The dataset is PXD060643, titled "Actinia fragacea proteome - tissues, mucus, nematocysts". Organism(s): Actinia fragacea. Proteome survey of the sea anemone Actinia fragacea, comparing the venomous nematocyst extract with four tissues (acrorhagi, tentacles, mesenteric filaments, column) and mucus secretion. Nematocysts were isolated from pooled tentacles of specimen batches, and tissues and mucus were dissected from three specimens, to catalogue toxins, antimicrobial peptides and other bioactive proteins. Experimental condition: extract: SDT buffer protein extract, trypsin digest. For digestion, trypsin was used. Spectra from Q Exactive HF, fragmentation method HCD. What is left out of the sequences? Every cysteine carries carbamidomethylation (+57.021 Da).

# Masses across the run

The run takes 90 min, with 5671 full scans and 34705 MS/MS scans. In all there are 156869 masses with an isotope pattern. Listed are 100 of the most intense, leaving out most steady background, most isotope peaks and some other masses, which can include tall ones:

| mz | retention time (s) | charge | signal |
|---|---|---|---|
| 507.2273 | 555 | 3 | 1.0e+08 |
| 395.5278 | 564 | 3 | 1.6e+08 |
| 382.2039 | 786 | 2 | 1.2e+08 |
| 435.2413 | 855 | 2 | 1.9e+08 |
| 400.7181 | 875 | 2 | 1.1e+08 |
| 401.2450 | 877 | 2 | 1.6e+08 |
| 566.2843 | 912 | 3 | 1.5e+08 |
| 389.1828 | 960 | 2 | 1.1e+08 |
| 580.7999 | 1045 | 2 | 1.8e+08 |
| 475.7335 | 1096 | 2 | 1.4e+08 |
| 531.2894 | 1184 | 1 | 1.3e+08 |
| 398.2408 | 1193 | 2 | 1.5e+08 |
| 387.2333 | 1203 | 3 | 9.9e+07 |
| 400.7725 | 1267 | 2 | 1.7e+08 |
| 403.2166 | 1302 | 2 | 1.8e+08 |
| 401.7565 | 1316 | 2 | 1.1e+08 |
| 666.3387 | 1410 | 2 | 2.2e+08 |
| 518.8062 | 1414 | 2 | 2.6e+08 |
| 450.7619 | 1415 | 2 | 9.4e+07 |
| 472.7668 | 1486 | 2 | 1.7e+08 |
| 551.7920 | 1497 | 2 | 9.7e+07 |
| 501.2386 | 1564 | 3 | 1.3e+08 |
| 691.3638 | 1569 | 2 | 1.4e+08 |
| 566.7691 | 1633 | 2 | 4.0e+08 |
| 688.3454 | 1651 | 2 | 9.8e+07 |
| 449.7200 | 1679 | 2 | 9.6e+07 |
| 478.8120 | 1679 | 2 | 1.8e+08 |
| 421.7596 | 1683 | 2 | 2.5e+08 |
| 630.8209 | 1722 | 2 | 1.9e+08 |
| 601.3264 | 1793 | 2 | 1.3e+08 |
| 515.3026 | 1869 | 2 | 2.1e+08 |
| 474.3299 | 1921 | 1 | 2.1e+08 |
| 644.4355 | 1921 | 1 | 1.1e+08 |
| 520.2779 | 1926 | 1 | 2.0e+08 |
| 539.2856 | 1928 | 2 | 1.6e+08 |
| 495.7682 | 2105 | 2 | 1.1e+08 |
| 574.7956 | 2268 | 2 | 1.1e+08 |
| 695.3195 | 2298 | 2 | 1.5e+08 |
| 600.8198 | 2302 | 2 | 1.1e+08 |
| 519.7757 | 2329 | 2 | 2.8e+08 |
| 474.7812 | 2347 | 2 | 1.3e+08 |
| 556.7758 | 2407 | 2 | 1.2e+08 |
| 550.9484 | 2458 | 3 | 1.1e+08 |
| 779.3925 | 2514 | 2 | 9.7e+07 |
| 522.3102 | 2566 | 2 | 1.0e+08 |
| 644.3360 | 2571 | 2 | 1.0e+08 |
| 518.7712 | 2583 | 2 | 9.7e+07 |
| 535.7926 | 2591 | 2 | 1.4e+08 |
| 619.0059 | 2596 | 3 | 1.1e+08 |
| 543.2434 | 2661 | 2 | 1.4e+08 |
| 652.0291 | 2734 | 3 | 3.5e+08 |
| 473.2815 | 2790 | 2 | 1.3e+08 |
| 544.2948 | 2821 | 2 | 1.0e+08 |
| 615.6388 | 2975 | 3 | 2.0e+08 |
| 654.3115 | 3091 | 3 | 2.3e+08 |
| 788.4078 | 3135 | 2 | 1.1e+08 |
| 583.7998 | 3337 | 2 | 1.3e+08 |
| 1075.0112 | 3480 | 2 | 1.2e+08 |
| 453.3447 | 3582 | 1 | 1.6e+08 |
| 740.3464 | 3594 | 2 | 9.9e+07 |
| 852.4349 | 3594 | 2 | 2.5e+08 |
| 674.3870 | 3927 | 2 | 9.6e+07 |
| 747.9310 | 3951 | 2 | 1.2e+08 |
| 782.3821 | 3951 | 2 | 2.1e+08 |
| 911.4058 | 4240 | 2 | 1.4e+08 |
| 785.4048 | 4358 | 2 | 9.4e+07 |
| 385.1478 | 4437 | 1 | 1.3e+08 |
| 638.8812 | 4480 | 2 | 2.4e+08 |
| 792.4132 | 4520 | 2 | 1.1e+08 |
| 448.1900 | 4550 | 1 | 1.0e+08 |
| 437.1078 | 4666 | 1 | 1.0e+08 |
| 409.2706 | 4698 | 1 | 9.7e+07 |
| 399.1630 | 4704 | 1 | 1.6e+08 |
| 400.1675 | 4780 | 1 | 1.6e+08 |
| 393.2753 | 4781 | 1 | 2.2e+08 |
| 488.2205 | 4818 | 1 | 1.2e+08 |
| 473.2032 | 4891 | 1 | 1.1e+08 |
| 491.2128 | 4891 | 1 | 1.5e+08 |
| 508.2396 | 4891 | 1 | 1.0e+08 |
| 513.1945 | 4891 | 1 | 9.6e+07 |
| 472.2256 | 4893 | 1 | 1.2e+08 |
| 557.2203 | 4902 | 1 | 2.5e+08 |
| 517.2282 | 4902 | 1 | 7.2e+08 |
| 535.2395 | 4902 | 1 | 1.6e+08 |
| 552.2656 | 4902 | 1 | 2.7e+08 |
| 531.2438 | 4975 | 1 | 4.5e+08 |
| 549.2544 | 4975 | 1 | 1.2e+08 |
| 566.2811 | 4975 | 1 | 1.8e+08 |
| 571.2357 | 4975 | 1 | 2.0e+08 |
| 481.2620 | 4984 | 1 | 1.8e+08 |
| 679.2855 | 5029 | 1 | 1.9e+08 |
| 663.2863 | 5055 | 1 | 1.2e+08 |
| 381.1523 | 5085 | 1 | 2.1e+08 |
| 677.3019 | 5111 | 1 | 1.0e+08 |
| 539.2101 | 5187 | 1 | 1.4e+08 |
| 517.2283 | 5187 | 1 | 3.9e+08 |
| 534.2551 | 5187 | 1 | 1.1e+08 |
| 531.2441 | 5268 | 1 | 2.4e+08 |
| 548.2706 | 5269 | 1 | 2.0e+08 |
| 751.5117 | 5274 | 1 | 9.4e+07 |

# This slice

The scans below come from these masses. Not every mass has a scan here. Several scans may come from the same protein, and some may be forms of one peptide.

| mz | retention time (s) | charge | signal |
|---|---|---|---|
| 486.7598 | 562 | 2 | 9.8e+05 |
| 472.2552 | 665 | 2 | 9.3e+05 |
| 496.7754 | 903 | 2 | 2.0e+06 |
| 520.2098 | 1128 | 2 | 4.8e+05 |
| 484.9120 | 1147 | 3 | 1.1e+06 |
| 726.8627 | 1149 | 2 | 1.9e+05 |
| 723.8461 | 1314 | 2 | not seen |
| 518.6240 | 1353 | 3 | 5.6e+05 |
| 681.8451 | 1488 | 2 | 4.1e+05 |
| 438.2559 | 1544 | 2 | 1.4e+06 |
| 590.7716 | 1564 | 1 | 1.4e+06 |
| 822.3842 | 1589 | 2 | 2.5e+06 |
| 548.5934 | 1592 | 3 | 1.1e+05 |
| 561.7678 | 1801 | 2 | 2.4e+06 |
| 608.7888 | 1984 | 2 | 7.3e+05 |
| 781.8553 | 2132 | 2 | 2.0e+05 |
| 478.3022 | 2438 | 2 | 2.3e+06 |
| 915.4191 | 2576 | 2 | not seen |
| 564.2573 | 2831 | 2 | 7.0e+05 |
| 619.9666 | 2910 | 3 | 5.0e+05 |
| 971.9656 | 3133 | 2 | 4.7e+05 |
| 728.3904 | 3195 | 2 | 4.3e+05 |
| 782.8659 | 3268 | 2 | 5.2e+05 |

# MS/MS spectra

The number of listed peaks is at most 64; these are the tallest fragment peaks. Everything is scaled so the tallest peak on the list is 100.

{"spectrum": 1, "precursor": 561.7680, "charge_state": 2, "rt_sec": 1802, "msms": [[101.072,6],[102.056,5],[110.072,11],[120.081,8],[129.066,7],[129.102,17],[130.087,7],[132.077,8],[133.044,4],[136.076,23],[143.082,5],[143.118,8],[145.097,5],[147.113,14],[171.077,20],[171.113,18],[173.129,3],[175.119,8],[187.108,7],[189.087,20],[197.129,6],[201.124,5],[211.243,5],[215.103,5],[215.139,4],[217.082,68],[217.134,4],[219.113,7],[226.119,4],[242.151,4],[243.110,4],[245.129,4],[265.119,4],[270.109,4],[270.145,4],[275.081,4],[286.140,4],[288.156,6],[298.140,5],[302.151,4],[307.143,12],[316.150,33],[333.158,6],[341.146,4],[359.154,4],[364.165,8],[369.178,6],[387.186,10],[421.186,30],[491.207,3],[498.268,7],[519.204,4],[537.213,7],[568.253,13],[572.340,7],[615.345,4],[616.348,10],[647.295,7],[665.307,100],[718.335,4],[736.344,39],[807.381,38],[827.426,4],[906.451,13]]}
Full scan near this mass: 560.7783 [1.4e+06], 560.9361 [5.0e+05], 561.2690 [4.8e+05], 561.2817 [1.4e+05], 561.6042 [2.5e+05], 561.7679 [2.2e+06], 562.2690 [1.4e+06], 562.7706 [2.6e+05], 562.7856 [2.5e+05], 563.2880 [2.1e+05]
Proposed peptides: {"TDVAAPFGGCK": 0.99}
Protein: 10-formyltetrahydrofolate dehydrogenase (LOC116305890, A0A6P8IXC6, Actinia tenebrosa)
Fragment ions:
- 120.081: imm. F
- 129.102: y(1)-H2O
- 130.087: y(1)-NH3
- 133.044: imm. C(cam)
- 143.082: internal AA
- 143.118: internal VA-CO
- 147.113: y(1)
- 171.113: internal VA
- 187.108: internal DV-CO
- 189.087: a(2)
- 215.103: internal DV
- 217.082: b(2)
- 217.134: internal PF-CO
- 242.151: internal VAA
- 245.129: internal PF
- 275.081: internal GGC
- 286.140: internal DVA
- 288.156: a(3)
- 298.140: b(3)-H2O
- 302.151: internal PFG
- 307.143: y(2)
- 316.150: b(3)
- 333.158: y(6)^2
- 364.165: y(3)
- 369.178: b(4)-H2O
- 387.186: b(4)
- 421.186: y(4)
- 519.204: internal PFGGC
- 568.253: y(5)
- 665.307: y(6)
- 736.344: y(7)
- 807.381: y(8)
- 906.451: y(9)

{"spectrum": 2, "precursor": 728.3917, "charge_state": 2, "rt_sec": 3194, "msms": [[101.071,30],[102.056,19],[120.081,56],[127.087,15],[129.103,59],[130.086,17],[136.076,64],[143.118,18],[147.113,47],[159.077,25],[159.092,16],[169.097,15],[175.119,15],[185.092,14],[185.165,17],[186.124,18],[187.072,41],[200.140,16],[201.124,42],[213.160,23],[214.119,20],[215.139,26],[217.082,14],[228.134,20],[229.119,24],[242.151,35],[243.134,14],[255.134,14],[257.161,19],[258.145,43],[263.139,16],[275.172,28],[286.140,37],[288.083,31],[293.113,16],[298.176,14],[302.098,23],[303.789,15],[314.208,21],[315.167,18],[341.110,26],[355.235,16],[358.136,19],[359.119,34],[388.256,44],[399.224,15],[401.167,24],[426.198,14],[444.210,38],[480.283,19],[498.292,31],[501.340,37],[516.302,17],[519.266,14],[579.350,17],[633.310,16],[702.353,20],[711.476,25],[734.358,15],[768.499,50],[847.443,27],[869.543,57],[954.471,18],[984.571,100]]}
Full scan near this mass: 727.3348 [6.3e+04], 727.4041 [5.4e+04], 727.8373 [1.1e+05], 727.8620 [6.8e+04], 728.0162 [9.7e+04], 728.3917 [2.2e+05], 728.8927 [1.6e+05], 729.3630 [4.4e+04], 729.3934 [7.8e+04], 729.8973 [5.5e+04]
Proposed peptides: {"ADDGLDTGPILLQK": 0.99}
Protein: 10-formyltetrahydrofolate dehydrogenase (LOC116305890, A0A6P8IXC6, Actinia tenebrosa)
Fragment ions:
- 101.071: imm. Q
- 129.103: y(1)-H2O
- 130.086: y(1)-NH3
- 147.113: y(1)
- 159.077: a(2)
- 187.072: b(2)
- 257.161: y(2)-H2O
- 258.145: y(2)-NH3
- 275.172: y(2)
- 286.140: internal DGL
- 288.083: internal DDG
- 302.098: b(3)
- 341.110: b(4)-H2O
- 355.235: internal LLQ
- 359.119: b(4)
- 388.256: y(3)
- 401.167: internal DDGL
- 501.340: y(4)
- 711.476: y(6)
- 768.499: y(7)
- 869.543: y(8)
- 984.571: y(9)

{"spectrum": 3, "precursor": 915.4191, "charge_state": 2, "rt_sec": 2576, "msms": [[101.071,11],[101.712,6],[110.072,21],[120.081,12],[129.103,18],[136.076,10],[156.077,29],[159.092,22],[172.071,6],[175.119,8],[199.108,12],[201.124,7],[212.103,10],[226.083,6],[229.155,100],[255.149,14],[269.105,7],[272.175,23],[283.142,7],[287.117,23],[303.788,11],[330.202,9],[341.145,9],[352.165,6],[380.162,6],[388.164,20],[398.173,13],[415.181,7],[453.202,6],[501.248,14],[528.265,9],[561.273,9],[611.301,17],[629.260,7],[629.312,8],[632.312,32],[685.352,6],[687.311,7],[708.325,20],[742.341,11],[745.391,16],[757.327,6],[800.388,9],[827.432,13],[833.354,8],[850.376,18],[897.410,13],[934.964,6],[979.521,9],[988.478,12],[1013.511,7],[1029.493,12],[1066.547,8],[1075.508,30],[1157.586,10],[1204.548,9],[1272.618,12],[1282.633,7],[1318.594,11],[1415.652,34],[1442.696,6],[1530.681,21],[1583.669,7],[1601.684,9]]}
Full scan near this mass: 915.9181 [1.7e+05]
Proposed peptides: {"WLDPNESNEIANANSR": 0.90}
Protein: Ribosomal protein L19 (LOC116290129, A0A6P8HJW1, Actinia tenebrosa)
Fragment ions:
- 159.092: imm. W
- 175.119: y(1)
- 272.175: a(2)
- 341.145: internal PNE
- 561.273: y(5)
- 632.312: y(6)
- 708.325: y(13)^2
- 745.391: y(7)
- 757.327: y(14)-NH3^2
- 988.478: y(9)
- 1075.508: y(10)
- 1204.548: y(11)
- 1318.594: y(12)
- 1415.652: y(13)
- 1530.681: y(14)

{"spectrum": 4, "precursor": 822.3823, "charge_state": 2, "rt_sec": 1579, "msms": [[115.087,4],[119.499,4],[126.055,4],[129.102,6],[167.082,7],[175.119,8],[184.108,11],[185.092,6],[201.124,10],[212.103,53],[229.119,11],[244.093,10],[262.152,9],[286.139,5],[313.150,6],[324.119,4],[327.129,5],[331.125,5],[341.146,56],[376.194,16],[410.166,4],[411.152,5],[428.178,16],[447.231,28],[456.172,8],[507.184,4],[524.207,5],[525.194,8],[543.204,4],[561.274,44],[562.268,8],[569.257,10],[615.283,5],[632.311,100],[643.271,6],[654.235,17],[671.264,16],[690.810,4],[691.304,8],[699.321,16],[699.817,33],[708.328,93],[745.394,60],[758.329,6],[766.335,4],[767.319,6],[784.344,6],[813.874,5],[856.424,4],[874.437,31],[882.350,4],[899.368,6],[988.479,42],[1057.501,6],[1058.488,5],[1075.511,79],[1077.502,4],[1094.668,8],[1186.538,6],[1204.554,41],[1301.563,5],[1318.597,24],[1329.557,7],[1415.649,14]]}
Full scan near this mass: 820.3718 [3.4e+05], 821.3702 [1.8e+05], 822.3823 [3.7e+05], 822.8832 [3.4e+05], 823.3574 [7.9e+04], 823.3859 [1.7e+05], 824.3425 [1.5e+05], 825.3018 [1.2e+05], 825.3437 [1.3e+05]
Compared with scan 3, this peptide measures about 186.07 Da lighter. Shared peaks include scan 3's y(6), y(7), y(9), y(10), y(11), y(12), y(13) and y(13)^2.
Proposed peptides: {"LDPNESNEIANANSR": 0.99}
Protein: Ribosomal protein L19 (LOC116290129, A0A6P8HJW1, Actinia tenebrosa)
Fragment ions:
- 175.119: y(1)
- 184.108: internal PN-CO
- 201.124: a(2)
- 212.103: internal PN
- 229.119: b(2)
- 244.093: internal NE
- 262.152: y(2)
- 327.129: internal DPN
- 331.125: internal NES
- 341.146: internal PNE
- 376.194: y(3)
- 428.178: internal PNES
- 447.231: y(4)
- 456.172: internal DPNE
- 561.274: y(5)
- 569.257: b(5)
- 615.283: y(6)-NH3
- 632.311: y(6)
- 671.264: internal PNESNE
- 699.321: y(13)-H2O^2
- 699.817: y(13)-NH3^2
- 708.328: y(13)^2
- 745.394: y(7)
- 813.874: precursor-NH3^2
- 856.424: y(8)-H2O
- 874.437: y(8)
- 882.350: b(8)-NH3
- 899.368: b(8)
- 988.479: y(9)
- 1057.501: y(10)-H2O
- 1058.488: y(10)-NH3
- 1075.511: y(10)
- 1186.538: y(11)-H2O
- 1204.554: y(11)
- 1301.563: y(12)-NH3
- 1318.597: y(12)
- 1415.649: y(13)

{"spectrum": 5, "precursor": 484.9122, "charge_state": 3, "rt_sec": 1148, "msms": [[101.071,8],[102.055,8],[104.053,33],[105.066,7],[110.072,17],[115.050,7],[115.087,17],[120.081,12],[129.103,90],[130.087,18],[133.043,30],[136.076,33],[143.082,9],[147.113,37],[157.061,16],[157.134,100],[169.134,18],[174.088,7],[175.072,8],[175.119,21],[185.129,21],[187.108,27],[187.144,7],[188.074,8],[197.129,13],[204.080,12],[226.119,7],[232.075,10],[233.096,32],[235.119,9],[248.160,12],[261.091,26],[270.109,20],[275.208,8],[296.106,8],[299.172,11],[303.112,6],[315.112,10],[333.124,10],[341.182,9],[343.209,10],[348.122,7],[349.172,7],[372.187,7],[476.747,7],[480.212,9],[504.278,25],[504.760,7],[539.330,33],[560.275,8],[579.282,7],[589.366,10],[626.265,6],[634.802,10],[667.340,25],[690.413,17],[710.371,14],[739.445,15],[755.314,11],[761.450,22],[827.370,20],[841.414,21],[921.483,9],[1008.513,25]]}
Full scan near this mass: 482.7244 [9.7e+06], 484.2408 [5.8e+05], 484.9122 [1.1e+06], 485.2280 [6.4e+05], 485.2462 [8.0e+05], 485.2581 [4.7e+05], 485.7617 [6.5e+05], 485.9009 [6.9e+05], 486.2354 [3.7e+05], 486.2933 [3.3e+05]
Proposed peptides: {"AIMESCATSNLKK": 0.99}
Protein: 10-formyltetrahydrofolate dehydrogenase (LOC116305890, A0A6P8IXC6, Actinia tenebrosa)
Fragment ions:
- 102.055: imm. E
- 104.053: imm. M
- 129.103: y(1)-H2O
- 130.087: y(1)-NH3
- 133.043: imm. C(cam)
- 147.113: y(1)
- 157.134: a(2)
- 185.129: b(2)
- 275.208: y(2)
- 315.112: internal CAT-H2O
- 333.124: internal CAT
- 348.122: internal MES
- 504.760: y(9)^2
- 560.275: y(10)-H2O^2
- 589.366: y(5)
- 634.802: y(11)^2
- 690.413: y(6)
- 761.450: y(7)
- 921.483: y(8)
- 1008.513: y(9)

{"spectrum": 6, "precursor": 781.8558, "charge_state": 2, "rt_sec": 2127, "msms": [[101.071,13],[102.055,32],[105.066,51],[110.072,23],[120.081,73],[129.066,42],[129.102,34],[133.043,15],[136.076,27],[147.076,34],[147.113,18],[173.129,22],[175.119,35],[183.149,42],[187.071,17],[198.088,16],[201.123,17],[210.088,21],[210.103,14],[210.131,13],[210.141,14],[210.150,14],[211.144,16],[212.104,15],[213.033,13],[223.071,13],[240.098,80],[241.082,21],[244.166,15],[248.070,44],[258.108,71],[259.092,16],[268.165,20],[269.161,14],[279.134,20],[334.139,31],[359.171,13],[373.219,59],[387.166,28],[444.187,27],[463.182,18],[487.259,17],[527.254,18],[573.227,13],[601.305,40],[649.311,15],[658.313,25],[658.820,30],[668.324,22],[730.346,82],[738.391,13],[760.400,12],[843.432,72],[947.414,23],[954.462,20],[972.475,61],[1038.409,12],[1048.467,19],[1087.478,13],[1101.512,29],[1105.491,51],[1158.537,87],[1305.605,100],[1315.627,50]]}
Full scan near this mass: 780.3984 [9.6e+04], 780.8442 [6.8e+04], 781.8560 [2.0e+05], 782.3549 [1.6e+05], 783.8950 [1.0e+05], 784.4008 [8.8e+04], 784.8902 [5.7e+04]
Proposed peptides: {"EQFGEELENNPTR": 0.99}
Protein: Uncharacterized protein LOC116294664 isoform X1 (LOC116294664, A0A6P8HZX9, Actinia tenebrosa)
Fragment ions:
- 101.071: imm. Q
- 102.055: a(1)
- 120.081: imm. F
- 175.119: y(1)
- 187.071: internal GE
- 212.104: internal NP
- 240.098: b(2)-H2O
- 241.082: b(2)-NH3
- 258.108: b(2)
- 259.092: internal EE
- 334.139: internal FGE
- 373.219: y(3)
- 387.166: b(3)-H2O
- 444.187: b(4)-H2O
- 463.182: internal FGEE
- 487.259: y(4)
- 573.227: b(5)-H2O
- 601.305: y(5)
- 730.346: y(6)
- 843.432: y(7)
- 954.462: y(8)-H2O
- 972.475: y(8)
- 1101.512: y(9)
- 1158.537: y(10)
- 1305.605: y(11)

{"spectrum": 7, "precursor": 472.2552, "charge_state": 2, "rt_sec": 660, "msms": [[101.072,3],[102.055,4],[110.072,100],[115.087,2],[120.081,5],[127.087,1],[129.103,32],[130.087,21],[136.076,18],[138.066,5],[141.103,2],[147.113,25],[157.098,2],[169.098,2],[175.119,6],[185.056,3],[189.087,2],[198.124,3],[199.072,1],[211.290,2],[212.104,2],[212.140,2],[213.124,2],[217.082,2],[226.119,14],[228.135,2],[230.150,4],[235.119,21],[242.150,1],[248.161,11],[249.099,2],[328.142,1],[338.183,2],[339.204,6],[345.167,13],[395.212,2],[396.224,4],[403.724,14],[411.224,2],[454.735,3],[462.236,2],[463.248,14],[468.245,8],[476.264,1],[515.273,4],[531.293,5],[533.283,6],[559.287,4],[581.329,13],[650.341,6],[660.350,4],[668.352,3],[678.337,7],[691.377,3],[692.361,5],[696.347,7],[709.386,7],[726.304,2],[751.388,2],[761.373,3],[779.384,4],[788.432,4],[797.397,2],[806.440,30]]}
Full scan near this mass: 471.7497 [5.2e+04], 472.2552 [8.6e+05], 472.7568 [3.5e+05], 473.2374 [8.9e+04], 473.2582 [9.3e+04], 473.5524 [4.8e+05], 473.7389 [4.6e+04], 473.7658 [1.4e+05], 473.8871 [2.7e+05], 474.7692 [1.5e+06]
Proposed peptides: {"HPQLGYTK": 0.99}
Protein: Uncharacterized protein LOC116294664 isoform X1 (LOC116294664, A0A6P8HZX9, Actinia tenebrosa)
Fragment ions:
- 101.072: imm. Q
- 110.072: imm. H
- 129.103: y(1)-H2O
- 130.087: y(1)-NH3
- 136.076: imm. Y
- 147.113: y(1)
- 198.124: internal PQ-CO
- 226.119: internal PQ
- 230.150: y(2)-H2O
- 235.119: b(2)
- 242.150: internal QL
- 248.161: y(2)
- 339.204: internal PQL
- 345.167: b(3)-H2O
- 395.212: y(7)-NH3^2
- 396.224: internal PQLG
- 403.724: y(7)^2
- 411.224: y(3)
- 462.236: internal QLGY
- 463.248: precursor-H2O^2
- 468.245: y(4)
- 476.264: b(4)
- 515.273: b(5)-H2O
- 533.283: b(5)
- 559.287: internal PQLGY
- 581.329: y(5)
- 668.352: a(6)
- 678.337: b(6)-H2O
- 691.377: y(6)-H2O
- 692.361: y(6)-NH3
- 696.347: b(6)
- 709.386: y(6)
- 779.384: b(7)-H2O
- 788.432: y(7)-H2O
- 797.397: b(7)
- 806.440: y(7)

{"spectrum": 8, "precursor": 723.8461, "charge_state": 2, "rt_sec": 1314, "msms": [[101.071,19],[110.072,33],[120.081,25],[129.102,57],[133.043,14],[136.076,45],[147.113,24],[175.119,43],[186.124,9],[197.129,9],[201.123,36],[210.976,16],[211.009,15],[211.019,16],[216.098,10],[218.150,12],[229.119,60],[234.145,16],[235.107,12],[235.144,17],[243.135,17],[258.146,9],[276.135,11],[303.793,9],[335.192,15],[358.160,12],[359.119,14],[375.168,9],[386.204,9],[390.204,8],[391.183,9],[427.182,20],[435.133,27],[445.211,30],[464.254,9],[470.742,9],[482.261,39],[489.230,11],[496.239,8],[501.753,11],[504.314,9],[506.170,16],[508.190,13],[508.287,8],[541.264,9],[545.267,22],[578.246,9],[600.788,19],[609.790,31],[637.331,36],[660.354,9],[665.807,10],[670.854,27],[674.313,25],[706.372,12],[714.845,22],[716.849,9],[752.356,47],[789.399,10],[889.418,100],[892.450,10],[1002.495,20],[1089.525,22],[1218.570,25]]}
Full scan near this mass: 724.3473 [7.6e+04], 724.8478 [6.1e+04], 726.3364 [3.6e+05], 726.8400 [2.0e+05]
Proposed peptides: {"VEESIHDEYVAR": 0.99}
Protein: 10-formyltetrahydrofolate dehydrogenase (LOC116305890, A0A6P8IXC6, Actinia tenebrosa)
Fragment ions:
- 110.072: imm. H
- 136.076: imm. Y
- 175.119: y(1)
- 201.123: a(2)
- 229.119: b(2)
- 358.160: b(3)
- 427.182: b(4)-H2O
- 445.211: y(7)^2
- 501.753: y(8)^2
- 508.287: y(4)
- 545.267: y(9)^2
- 600.788: y(10)-H2O^2
- 609.790: y(10)^2
- 637.331: y(5)
- 665.807: y(11)-NH3^2
- 674.313: y(11)^2
- 714.845: precursor-H2O^2
- 752.356: y(6)
- 889.418: y(7)
- 1002.495: y(8)
- 1089.525: y(9)
- 1218.570: y(10)

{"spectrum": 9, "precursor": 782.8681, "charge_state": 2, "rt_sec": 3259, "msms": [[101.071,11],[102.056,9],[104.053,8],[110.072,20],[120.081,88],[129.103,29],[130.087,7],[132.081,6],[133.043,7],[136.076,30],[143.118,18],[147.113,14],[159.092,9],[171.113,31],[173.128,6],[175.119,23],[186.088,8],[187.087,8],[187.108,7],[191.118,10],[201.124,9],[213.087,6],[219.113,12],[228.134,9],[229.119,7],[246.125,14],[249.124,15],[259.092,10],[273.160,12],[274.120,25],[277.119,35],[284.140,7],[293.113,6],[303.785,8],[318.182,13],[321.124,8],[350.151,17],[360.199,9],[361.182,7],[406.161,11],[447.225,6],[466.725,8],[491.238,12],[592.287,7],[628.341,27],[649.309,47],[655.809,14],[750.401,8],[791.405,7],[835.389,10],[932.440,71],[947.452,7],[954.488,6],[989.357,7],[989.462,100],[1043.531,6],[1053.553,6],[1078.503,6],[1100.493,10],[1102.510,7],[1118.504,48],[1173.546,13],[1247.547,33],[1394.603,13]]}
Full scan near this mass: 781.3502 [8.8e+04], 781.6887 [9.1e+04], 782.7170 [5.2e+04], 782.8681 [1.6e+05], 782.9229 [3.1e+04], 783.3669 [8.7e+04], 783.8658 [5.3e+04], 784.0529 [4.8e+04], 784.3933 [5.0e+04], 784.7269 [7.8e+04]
Proposed peptides: {"VAFEEGPWGTMNAR": 0.99}
Protein: 10-formyltetrahydrofolate dehydrogenase (LOC116305890, A0A6P8IXC6, Actinia tenebrosa)
Fragment ions:
- 102.056: imm. E
- 104.053: imm. M
- 120.081: imm. F
- 143.118: a(2)
- 159.092: imm. W
- 171.113: b(2)
- 175.119: y(1)
- 186.088: internal NA
- 191.118: internal AF-CO
- 219.113: internal AF
- 249.124: internal FE-CO
- 259.092: internal EE
- 277.119: internal FE
- 284.140: internal PW
- 318.182: b(3)
- 360.199: y(3)
- 406.161: internal FEE
- 447.225: b(4)
- 466.725: y(8)^2
- 491.238: y(4)
- 592.287: y(5)
- 649.309: y(6)
- 835.389: y(7)
- 932.440: y(8)
- 989.462: y(9)
- 1100.493: y(10)-H2O
- 1118.504: y(10)
- 1247.547: y(11)
- 1394.603: y(12)

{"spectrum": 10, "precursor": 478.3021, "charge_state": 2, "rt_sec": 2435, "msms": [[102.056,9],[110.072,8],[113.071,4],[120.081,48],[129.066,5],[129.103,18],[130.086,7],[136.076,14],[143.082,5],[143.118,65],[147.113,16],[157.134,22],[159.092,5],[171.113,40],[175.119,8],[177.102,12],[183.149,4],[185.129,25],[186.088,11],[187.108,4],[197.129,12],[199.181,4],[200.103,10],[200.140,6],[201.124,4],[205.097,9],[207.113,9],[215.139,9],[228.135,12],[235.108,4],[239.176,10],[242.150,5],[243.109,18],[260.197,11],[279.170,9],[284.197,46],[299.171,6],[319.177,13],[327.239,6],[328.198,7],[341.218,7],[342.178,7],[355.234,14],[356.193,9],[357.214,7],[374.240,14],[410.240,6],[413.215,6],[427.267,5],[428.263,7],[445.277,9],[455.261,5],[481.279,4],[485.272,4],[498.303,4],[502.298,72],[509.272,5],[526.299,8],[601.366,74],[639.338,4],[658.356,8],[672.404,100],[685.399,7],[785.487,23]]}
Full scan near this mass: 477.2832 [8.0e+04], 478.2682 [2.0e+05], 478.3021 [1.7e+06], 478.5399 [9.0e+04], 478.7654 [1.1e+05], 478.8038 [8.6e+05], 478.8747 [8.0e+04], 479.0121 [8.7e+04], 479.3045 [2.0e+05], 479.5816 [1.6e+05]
Proposed peptides: {"GLIAVGANLK": 0.99}
Protein: Uncharacterized protein LOC116298900 (LOC116298900, A0A6P8I7V3, Actinia tenebrosa)
Fragment ions:
- 129.066: internal GA
- 129.103: y(1)-H2O
- 130.086: y(1)-NH3
- 143.118: a(2)
- 147.113: y(1)
- 157.134: internal IA-CO
- 171.113: b(2)
- 185.129: internal IA
- 186.088: internal AN
- 200.140: internal NL-CO
- 228.135: internal NL
- 243.109: internal GAN
- 260.197: y(2)
- 284.197: b(3)
- 299.171: internal ANL
- 327.239: a(4)
- 341.218: internal IAVG
- 342.178: internal VGAN
- 355.234: b(4)
- 356.193: internal GANL
- 357.214: y(3)-NH3
- 374.240: y(3)
- 427.267: y(4)-H2O
- 445.277: y(4)
- 485.272: y(5)-NH3
- 502.298: y(5)
- 601.366: y(6)
- 672.404: y(7)
- 785.487: y(8)

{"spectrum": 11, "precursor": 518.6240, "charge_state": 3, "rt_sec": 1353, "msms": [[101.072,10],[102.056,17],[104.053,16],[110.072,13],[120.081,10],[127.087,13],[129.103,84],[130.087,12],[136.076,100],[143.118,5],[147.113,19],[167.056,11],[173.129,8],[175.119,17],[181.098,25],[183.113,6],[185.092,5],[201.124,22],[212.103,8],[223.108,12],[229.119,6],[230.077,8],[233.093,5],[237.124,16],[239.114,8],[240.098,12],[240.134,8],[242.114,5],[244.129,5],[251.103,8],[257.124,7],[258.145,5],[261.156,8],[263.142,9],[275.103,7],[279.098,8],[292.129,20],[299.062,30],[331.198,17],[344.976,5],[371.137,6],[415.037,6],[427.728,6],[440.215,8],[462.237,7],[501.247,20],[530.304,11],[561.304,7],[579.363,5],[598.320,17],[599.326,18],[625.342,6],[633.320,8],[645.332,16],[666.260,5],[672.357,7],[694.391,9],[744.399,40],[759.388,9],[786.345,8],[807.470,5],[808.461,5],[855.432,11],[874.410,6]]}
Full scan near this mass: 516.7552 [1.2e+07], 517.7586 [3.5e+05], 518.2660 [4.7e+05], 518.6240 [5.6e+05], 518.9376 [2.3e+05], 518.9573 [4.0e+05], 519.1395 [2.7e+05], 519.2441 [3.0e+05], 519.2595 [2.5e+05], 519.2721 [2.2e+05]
Proposed peptides: {"DLKPSGPILDKENK": 0.90}
Protein: Uncharacterized protein LOC116294664 isoform X1 (LOC116294664, A0A6P8HZX9, Actinia tenebrosa)
Fragment ions:
- 102.056: imm. E
- 129.103: y(1)-H2O
- 130.087: y(1)-NH3
- 147.113: y(1)
- 201.124: a(2)
- 229.119: b(2)
- 244.129: y(2)-NH3
- 261.156: y(2)
- 598.320: b(6)
- 599.326: y(11)^2
- 633.320: y(5)
- 808.461: b(8)

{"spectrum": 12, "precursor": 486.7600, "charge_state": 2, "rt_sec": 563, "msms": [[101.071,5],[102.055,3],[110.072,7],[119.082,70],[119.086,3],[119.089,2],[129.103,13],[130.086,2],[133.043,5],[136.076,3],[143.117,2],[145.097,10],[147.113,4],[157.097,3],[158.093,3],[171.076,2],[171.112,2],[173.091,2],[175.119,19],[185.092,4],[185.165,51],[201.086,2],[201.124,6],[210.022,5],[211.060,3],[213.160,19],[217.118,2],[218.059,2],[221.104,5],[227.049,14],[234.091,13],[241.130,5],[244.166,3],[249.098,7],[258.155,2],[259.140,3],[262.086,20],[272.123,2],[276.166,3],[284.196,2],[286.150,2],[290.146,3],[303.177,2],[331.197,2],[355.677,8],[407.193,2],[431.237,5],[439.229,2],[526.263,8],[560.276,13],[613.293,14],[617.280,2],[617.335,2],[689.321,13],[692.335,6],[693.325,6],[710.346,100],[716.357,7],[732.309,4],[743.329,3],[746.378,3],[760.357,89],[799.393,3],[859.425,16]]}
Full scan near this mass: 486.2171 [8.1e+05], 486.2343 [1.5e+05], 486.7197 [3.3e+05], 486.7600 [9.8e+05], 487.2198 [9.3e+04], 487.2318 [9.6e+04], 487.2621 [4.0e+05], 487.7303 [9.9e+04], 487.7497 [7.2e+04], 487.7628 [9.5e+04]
Proposed peptides: {"IVAEEQQR": 0.99}
Protein: Guanylate-binding protein 4-like (LOC116308678, A0A6P8JBE5, Actinia tenebrosa)
Fragment ions:
- 101.071: imm. Q
- 102.055: imm. E
- 158.093: y(1)-NH3
- 175.119: y(1)
- 185.165: a(2)
- 213.160: b(2)
- 284.196: b(3)
- 286.150: y(2)-NH3
- 303.177: y(2)
- 431.237: y(3)
- 560.276: y(4)
- 689.321: y(5)
- 743.329: y(6)-NH3
- 760.357: y(6)
- 859.425: y(7)

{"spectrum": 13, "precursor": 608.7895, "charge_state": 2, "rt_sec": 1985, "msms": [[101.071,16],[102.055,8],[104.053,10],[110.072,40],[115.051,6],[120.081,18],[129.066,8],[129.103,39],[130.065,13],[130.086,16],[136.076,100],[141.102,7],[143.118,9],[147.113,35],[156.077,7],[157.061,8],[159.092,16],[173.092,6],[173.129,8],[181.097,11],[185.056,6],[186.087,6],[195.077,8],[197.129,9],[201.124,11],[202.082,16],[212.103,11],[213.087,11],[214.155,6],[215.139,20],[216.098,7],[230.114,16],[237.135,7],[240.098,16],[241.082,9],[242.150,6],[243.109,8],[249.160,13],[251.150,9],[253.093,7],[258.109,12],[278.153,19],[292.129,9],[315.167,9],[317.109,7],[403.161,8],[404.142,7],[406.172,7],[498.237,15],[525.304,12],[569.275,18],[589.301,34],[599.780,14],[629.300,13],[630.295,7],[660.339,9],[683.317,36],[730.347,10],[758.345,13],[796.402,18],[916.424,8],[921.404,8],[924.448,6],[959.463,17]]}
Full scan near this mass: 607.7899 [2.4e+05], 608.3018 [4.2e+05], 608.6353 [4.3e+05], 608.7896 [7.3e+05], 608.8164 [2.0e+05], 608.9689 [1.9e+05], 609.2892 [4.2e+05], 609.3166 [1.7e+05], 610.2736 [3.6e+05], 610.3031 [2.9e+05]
Proposed peptides: {"QEYINAGYMK": 0.99}
Protein: Uncharacterized protein LOC116294664 isoform X1 (LOC116294664, A0A6P8HZX9, Actinia tenebrosa)
Fragment ions:
- 101.071: a(1)
- 102.055: imm. E
- 104.053: imm. M
- 129.066: internal AG
- 129.103: y(1)-H2O
- 130.086: y(1)-NH3
- 136.076: imm. Y
- 147.113: y(1)
- 186.087: internal NA
- 230.114: a(2)
- 240.098: b(2)-H2O
- 241.082: b(2)-NH3
- 243.109: internal NAG
- 258.109: b(2)
- 278.153: y(2)
- 292.129: internal AGY
- 403.161: b(3)-H2O
- 404.142: b(3)-NH3
- 406.172: internal NAGY
- 498.237: y(4)
- 569.275: y(5)
- 599.780: precursor-H2O^2
- 683.317: y(6)
- 758.345: b(7)-H2O
- 796.402: y(7)
- 921.404: b(8)-H2O
- 959.463: y(8)

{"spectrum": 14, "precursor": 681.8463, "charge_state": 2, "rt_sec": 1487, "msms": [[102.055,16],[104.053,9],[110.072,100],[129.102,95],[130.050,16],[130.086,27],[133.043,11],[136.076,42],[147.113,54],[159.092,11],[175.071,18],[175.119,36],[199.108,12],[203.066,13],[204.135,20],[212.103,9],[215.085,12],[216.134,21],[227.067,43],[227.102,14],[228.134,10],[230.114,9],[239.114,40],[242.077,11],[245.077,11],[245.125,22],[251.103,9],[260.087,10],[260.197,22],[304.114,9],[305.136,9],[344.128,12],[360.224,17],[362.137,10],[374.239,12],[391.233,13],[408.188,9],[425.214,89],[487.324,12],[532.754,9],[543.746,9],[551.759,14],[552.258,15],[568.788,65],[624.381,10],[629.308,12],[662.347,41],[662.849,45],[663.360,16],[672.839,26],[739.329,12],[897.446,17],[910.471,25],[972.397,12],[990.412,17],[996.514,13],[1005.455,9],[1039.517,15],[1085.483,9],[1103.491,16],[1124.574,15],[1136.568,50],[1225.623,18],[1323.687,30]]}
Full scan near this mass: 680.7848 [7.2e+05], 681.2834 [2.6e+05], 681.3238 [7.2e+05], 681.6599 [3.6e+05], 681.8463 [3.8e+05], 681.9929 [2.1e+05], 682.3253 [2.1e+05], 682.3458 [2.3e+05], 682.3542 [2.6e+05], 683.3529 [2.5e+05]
Proposed peptides: {"HTQVYCSNLLK": 0.99}
Protein: Guanylate-binding protein 4-like (LOC116308678, A0A6P8JBE5, Actinia tenebrosa)
Fragment ions:
- 110.072: imm. H
- 129.102: y(1)-H2O
- 130.086: y(1)-NH3
- 133.043: imm. C(cam)
- 136.076: imm. Y
- 147.113: y(1)
- 239.114: b(2)
- 260.197: y(2)
- 487.324: y(4)
- 552.258: b(9)^2
- 629.308: b(5)
- 672.839: precursor-H2O^2
- 897.446: y(7)
- 972.397: b(8)-H2O
- 990.412: b(8)
- 996.514: y(8)
- 1085.483: b(9)-H2O
- 1103.491: b(9)
- 1124.574: y(9)
- 1225.623: y(10)
Probably mixed in: GAVPEEEVQIHR, charge 2, m/z 682.35; its peaks: y(1) 175.119, b(3) 228.134, y(7) 910.471, y(8) 1039.517, y(9) 1136.568

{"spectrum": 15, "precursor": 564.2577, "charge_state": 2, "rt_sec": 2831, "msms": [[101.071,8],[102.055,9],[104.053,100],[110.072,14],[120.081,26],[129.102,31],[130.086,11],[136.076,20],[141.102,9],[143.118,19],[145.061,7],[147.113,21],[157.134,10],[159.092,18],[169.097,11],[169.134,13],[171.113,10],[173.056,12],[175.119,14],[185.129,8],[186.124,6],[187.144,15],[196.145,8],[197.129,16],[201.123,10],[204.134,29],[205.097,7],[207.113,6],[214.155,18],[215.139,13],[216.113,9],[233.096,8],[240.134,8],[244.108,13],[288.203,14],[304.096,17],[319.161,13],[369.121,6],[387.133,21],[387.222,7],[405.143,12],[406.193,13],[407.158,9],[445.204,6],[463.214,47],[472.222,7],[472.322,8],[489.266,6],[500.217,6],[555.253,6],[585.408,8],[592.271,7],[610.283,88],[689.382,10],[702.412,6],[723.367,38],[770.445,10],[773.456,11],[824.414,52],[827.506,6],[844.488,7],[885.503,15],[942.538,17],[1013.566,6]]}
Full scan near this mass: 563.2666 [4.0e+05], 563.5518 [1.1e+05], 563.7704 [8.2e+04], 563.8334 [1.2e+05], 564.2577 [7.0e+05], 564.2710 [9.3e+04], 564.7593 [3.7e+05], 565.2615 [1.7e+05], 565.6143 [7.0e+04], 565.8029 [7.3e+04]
Proposed peptides: {"DGMTLFGSDGK": 0.99}
Protein: 10-formyltetrahydrofolate dehydrogenase (LOC116305890, A0A6P8IXC6, Actinia tenebrosa)
Fragment ions:
- 104.053: imm. M
- 120.081: imm. F
- 129.102: y(1)-H2O
- 130.086: y(1)-NH3
- 145.061: a(2)
- 147.113: y(1)
- 173.056: b(2)
- 186.124: y(2)-H2O
- 187.144: internal TL-CO
- 197.129: internal TL-H2O
- 204.134: y(2)
- 205.097: internal FG
- 215.139: internal TL
- 233.096: internal MT
- 304.096: b(3)
- 319.161: y(3)
- 387.133: b(4)-H2O
- 405.143: b(4)
- 406.193: y(4)
- 407.158: internal FGSD
- 445.204: y(5)-H2O
- 463.214: y(5)
- 500.217: b(5)-H2O
- 555.253: precursor-H2O^2
- 592.271: y(6)-H2O
- 610.283: y(6)
- 723.367: y(7)
- 824.414: y(8)

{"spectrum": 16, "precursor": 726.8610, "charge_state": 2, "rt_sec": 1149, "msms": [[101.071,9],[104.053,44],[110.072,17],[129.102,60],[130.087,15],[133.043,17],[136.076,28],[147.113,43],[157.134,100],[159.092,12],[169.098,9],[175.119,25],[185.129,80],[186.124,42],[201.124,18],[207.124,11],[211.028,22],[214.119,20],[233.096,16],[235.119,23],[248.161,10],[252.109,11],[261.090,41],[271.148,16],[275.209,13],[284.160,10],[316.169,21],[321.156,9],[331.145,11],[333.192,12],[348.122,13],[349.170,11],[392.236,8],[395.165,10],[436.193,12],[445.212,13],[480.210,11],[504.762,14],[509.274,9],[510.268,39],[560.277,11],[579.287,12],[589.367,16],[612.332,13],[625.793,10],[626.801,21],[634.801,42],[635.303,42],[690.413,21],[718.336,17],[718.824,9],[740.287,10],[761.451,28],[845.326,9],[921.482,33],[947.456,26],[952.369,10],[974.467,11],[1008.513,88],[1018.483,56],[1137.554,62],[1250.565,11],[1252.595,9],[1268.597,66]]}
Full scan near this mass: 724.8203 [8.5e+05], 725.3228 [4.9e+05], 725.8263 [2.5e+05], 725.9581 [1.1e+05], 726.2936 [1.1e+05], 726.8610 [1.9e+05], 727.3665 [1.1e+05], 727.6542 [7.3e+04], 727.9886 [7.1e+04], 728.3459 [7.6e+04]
The same neutral mass as scan 5, in a different charge state and at about the same time. Recurring here: that scan's y(2), y(5), y(6), y(7), y(8), y(9), y(9)^2 and y(11)^2.
Proposed peptides: {"AIMESCATSNLKK": 0.90}
Protein: 10-formyltetrahydrofolate dehydrogenase (LOC116305890, A0A6P8IXC6, Actinia tenebrosa)
Fragment ions:
- 104.053: imm. M
- 129.102: y(1)-H2O
- 130.087: y(1)-NH3
- 133.043: imm. C(cam)
- 147.113: y(1)
- 157.134: a(2)
- 185.129: b(2)
- 233.096: internal ME-CO
- 261.090: internal ME
- 275.209: y(2)
- 316.169: b(3)
- 348.122: internal MES
- 445.212: b(4)
- 504.762: y(9)^2
- 560.277: y(10)-H2O^2
- 589.367: y(5)
- 625.793: y(11)-H2O^2
- 634.801: y(11)^2
- 635.303: y(11)^2+i
- 690.413: y(6)
- 761.451: y(7)
- 921.482: y(8)
- 1008.513: y(9)
- 1137.554: y(10)
- 1268.597: y(11)

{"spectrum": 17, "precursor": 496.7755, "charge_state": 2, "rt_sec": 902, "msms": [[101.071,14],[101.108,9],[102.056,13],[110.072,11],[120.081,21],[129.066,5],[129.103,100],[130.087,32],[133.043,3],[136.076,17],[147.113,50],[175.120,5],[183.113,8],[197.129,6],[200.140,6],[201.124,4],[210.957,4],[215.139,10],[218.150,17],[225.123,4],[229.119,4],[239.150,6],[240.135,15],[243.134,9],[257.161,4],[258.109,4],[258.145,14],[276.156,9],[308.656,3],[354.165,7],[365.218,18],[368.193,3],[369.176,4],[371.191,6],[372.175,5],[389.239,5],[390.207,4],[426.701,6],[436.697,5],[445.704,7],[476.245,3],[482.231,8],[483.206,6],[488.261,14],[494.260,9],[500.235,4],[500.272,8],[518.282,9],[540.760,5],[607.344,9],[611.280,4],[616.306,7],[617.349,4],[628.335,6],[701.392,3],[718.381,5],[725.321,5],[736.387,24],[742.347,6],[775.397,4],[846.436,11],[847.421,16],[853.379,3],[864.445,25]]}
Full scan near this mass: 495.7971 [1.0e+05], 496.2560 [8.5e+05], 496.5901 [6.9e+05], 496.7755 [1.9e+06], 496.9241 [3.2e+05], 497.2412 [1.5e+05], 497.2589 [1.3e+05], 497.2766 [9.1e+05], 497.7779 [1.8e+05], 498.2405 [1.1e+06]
Proposed peptides: {"KQEIQ[Deamidated]FAK": 0.98}
Protein: Glucosidase 2 subunit beta (LOC116287952, A0A6P8HD93, Actinia tenebrosa)
Fragment ions:
- 101.071: imm. Q
- 101.108: a(1)
- 102.056: imm. E
- 120.081: imm. F
- 129.103: y(1)-H2O
- 130.087: y(1)-NH3
- 147.113: y(1)
- 200.140: y(2)-H2O
- 201.124: y(2)-NH3
- 215.139: internal EI-CO
- 218.150: y(2)
- 225.123: internal EI-H2O
- 239.150: b(2)-H2O
- 240.135: b(2)-NH3
- 243.134: internal EI
- 257.161: b(2)
- 258.109: internal QE
- 354.165: internal EIQ[Deamidated]-H2O
- 365.218: y(3)
- 368.193: b(3)-H2O
- 369.176: b(3)-NH3
- 371.191: internal QEI
- 372.175: internal EIQ[Deamidated]
- 488.261: precursor-NH3^2
- 494.260: y(4)
- 500.235: internal QEIQ[Deamidated]
- 607.344: y(5)
- 628.335: b(5)
- 718.381: y(6)-H2O
- 736.387: y(6)
- 775.397: b(6)
- 846.436: b(7)
- 847.421: y(7)-NH3
- 864.445: y(7)

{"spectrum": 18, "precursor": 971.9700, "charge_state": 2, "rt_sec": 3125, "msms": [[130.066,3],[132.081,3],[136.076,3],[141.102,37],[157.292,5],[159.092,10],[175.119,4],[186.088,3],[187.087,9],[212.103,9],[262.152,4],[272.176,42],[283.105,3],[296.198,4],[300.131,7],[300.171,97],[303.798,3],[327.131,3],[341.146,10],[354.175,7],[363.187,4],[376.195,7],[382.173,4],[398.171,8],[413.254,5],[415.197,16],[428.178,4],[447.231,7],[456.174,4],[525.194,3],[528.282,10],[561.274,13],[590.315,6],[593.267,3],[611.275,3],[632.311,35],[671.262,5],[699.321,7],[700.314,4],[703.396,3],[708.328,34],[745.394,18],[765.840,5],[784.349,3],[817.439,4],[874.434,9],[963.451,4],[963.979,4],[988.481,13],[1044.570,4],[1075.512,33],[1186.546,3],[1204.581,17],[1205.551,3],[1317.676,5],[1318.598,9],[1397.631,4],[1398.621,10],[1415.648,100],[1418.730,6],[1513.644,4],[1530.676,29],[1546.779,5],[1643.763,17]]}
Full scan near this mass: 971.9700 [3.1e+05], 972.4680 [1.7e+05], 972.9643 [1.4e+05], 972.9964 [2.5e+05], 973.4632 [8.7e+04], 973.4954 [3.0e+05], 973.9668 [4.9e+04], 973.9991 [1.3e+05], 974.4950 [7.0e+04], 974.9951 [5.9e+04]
Against scan 3, the neutral mass is about 113.10 Da heavier. The peaks in common include that scan's y(6), y(7), y(9), y(10), y(12), y(13), y(13)^2 and y(14).
Proposed peptides: {"IWLDPNESNEIANANSR": 0.99}
Protein: Ribosomal protein L19 (LOC116290129, A0A6P8HJW1, Actinia tenebrosa)
Fragment ions:
- 159.092: imm. W
- 175.119: y(1)
- 186.088: internal AN
- 212.103: internal PN
- 262.152: y(2)
- 272.176: a(2)
- 300.131: internal NAN
- 300.171: b(2)
- 327.131: internal DPN
- 341.146: internal PNE
- 376.195: y(3)
- 413.254: b(3)
- 415.197: internal WLD
- 428.178: internal PNES
- 447.231: y(4)
- 456.174: internal DPNE
- 528.282: b(4)
- 561.274: y(5)
- 632.311: y(6)
- 671.262: internal PNESNE
- 699.321: y(13)-H2O^2
- 708.328: y(13)^2
- 745.394: y(7)
- 765.840: y(14)^2
- 874.434: y(8)
- 963.451: precursor-NH3^2
- 988.481: y(9)
- 1075.512: y(10)
- 1186.546: y(11)-H2O
- 1318.598: y(12)
- 1397.631: y(13)-H2O
- 1398.621: y(13)-NH3
- 1415.648: y(13)
- 1513.644: y(14)-NH3
- 1530.676: y(14)
- 1643.763: y(15)

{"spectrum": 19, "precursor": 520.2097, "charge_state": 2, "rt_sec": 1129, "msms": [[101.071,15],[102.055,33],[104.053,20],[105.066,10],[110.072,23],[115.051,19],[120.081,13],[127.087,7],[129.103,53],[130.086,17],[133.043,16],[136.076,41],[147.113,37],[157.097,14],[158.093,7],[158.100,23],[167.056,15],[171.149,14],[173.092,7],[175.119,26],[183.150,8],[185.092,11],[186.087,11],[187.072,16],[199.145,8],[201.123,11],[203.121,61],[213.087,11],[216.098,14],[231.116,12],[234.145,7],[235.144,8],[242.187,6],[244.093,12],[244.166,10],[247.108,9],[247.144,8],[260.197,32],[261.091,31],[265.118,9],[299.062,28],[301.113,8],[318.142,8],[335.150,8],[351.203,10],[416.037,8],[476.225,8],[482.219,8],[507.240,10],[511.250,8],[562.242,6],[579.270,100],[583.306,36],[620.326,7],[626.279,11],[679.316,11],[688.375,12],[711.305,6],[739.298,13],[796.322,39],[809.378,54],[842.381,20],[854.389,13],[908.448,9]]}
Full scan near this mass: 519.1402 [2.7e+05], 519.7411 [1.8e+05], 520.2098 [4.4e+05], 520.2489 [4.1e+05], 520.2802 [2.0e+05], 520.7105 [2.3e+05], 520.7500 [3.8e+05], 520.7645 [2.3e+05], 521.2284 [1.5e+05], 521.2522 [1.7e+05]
Proposed peptides: {"GGEGCPFCR": 0.99}
Protein: E3 ubiquitin-protein ligase CBL (LOC116301578, A0A6P8IIG0, Actinia tenebrosa)
Fragment ions:
- 102.055: imm. E
- 115.051: b(2)
- 120.081: imm. F
- 133.043: imm. C(cam)
- 158.093: y(1)-NH3
- 175.119: y(1)
- 216.098: a(3)
- 244.093: b(3)
- 301.113: b(4)
- 335.150: y(2)
- 482.219: y(3)
- 562.242: y(4)-NH3
- 579.270: y(4)
- 739.298: y(5)
- 796.322: y(6)

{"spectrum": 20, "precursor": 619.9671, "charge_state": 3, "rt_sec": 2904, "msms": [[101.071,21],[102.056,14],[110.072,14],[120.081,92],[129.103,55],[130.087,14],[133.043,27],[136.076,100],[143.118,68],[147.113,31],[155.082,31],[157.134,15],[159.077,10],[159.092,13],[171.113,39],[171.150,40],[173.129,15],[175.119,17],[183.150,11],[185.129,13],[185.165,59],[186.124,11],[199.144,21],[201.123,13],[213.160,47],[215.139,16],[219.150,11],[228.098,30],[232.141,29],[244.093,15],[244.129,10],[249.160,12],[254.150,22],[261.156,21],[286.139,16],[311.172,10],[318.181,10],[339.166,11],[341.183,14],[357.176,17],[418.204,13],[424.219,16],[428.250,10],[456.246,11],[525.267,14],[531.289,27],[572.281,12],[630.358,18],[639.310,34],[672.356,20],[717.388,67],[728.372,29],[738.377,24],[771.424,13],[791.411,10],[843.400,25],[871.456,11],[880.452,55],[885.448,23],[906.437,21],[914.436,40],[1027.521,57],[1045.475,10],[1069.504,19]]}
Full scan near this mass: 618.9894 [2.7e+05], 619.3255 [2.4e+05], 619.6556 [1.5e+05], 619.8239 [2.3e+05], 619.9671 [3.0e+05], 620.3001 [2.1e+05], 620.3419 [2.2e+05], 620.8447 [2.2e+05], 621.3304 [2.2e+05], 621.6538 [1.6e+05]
Proposed peptides: {"VADGLQAGTCFVNTYNK": 0.99}
Protein: 10-formyltetrahydrofolate dehydrogenase (LOC116305890, A0A6P8IXC6, Actinia tenebrosa)
Fragment ions:
- 101.071: imm. Q
- 120.081: imm. F
- 129.103: y(1)-H2O
- 130.087: y(1)-NH3
- 133.043: imm. C(cam)
- 136.076: imm. Y
- 143.118: a(2)
- 147.113: y(1)
- 171.113: b(2)
- 244.093: internal ADG
- 244.129: y(2)-NH3
- 261.156: y(2)
- 286.139: b(3)
- 357.176: internal ADGL
- 424.219: y(3)
- 428.250: a(5)
- 456.246: b(5)
- 525.267: y(4)
- 639.310: y(5)
- 738.377: y(6)
- 885.448: y(7)
- 1045.475: y(8)

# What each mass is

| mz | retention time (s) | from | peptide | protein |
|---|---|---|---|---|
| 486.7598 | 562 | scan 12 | IVAEEQQR | Guanylate-binding protein 4-like (A0A6P8JBE5) |
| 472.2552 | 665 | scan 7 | HPQLGYTK | Uncharacterized protein LOC116294664 isoform X1 (A0A6P8HZX9) |
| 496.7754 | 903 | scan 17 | KQEIQ[Deamidated]FAK | Glucosidase 2 subunit beta (A0A6P8HD93) |
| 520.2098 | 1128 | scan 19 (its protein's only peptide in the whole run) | GGEGCPFCR | E3 ubiquitin-protein ligase CBL (A0A6P8IIG0) (rests on one peptide) |
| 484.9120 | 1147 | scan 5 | AIMESCATSNLKK | 10-formyltetrahydrofolate dehydrogenase (A0A6P8IXC6) |
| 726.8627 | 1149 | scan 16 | AIMESCATSNLKK | 10-formyltetrahydrofolate dehydrogenase (A0A6P8IXC6) |
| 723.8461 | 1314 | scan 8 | VEESIHDEYVAR | 10-formyltetrahydrofolate dehydrogenase (A0A6P8IXC6) |
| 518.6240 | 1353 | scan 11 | DLKPSGPILDKENK | Uncharacterized protein LOC116294664 isoform X1 (A0A6P8HZX9) |
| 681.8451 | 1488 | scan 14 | HTQVYCSNLLK | Guanylate-binding protein 4-like (A0A6P8JBE5) |
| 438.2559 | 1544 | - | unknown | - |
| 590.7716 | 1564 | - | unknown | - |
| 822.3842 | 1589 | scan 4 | LDPNESNEIANANSR | Ribosomal protein L19 (A0A6P8HJW1) |
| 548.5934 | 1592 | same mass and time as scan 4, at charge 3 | LDPNESNEIANANSR | Ribosomal protein L19 (A0A6P8HJW1) |
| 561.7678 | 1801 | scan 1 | TDVAAPFGGCK | 10-formyltetrahydrofolate dehydrogenase (A0A6P8IXC6) |
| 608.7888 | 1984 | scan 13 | QEYINAGYMK | Uncharacterized protein LOC116294664 isoform X1 (A0A6P8HZX9) |
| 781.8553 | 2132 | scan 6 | EQFGEELENNPTR | Uncharacterized protein LOC116294664 isoform X1 (A0A6P8HZX9) |
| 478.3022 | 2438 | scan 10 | GLIAVGANLK | Uncharacterized protein LOC116298900 (A0A6P8I7V3) |
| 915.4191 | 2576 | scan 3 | WLDPNESNEIANANSR | Ribosomal protein L19 (A0A6P8HJW1) |
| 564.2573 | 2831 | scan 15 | DGMTLFGSDGK | 10-formyltetrahydrofolate dehydrogenase (A0A6P8IXC6) |
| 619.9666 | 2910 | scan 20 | VADGLQAGTCFVNTYNK | 10-formyltetrahydrofolate dehydrogenase (A0A6P8IXC6) |
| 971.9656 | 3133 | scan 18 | IWLDPNESNEIANANSR | Ribosomal protein L19 (A0A6P8HJW1) |
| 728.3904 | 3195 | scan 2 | ADDGLDTGPILLQK | 10-formyltetrahydrofolate dehydrogenase (A0A6P8IXC6) |
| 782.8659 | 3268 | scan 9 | VAFEEGPWGTMNAR | 10-formyltetrahydrofolate dehydrogenase (A0A6P8IXC6) |

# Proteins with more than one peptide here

- Scans 1, 2, 5, 8, 9, 15, 16 and 20: 7 peptides of 10-formyltetrahydrofolate dehydrogenase (LOC116305890, A0A6P8IXC6, Actinia tenebrosa). These scans cover residues 162-175, 301-311, 494-507, 681-693, 739-750 and 873-900 of its 926 residues.
- Scans 3, 4 and 18: 3 peptides of Ribosomal protein L19 (LOC116290129, A0A6P8HJW1, Actinia tenebrosa). These scans cover residues 22-38 of its 197 residues.
- Scans 6, 7, 11 and 13: 4 peptides of Uncharacterized protein LOC116294664 isoform X1 (LOC116294664, A0A6P8HZX9, Actinia tenebrosa). These scans cover residues 187-200, 393-402, 446-458 and 613-620 of its 626 residues.
- Scans 12 and 14: 2 peptides of Guanylate-binding protein 4-like (LOC116308678, A0A6P8JBE5, Actinia tenebrosa). These scans cover residues 422-432 and 521-528 of its 662 residues.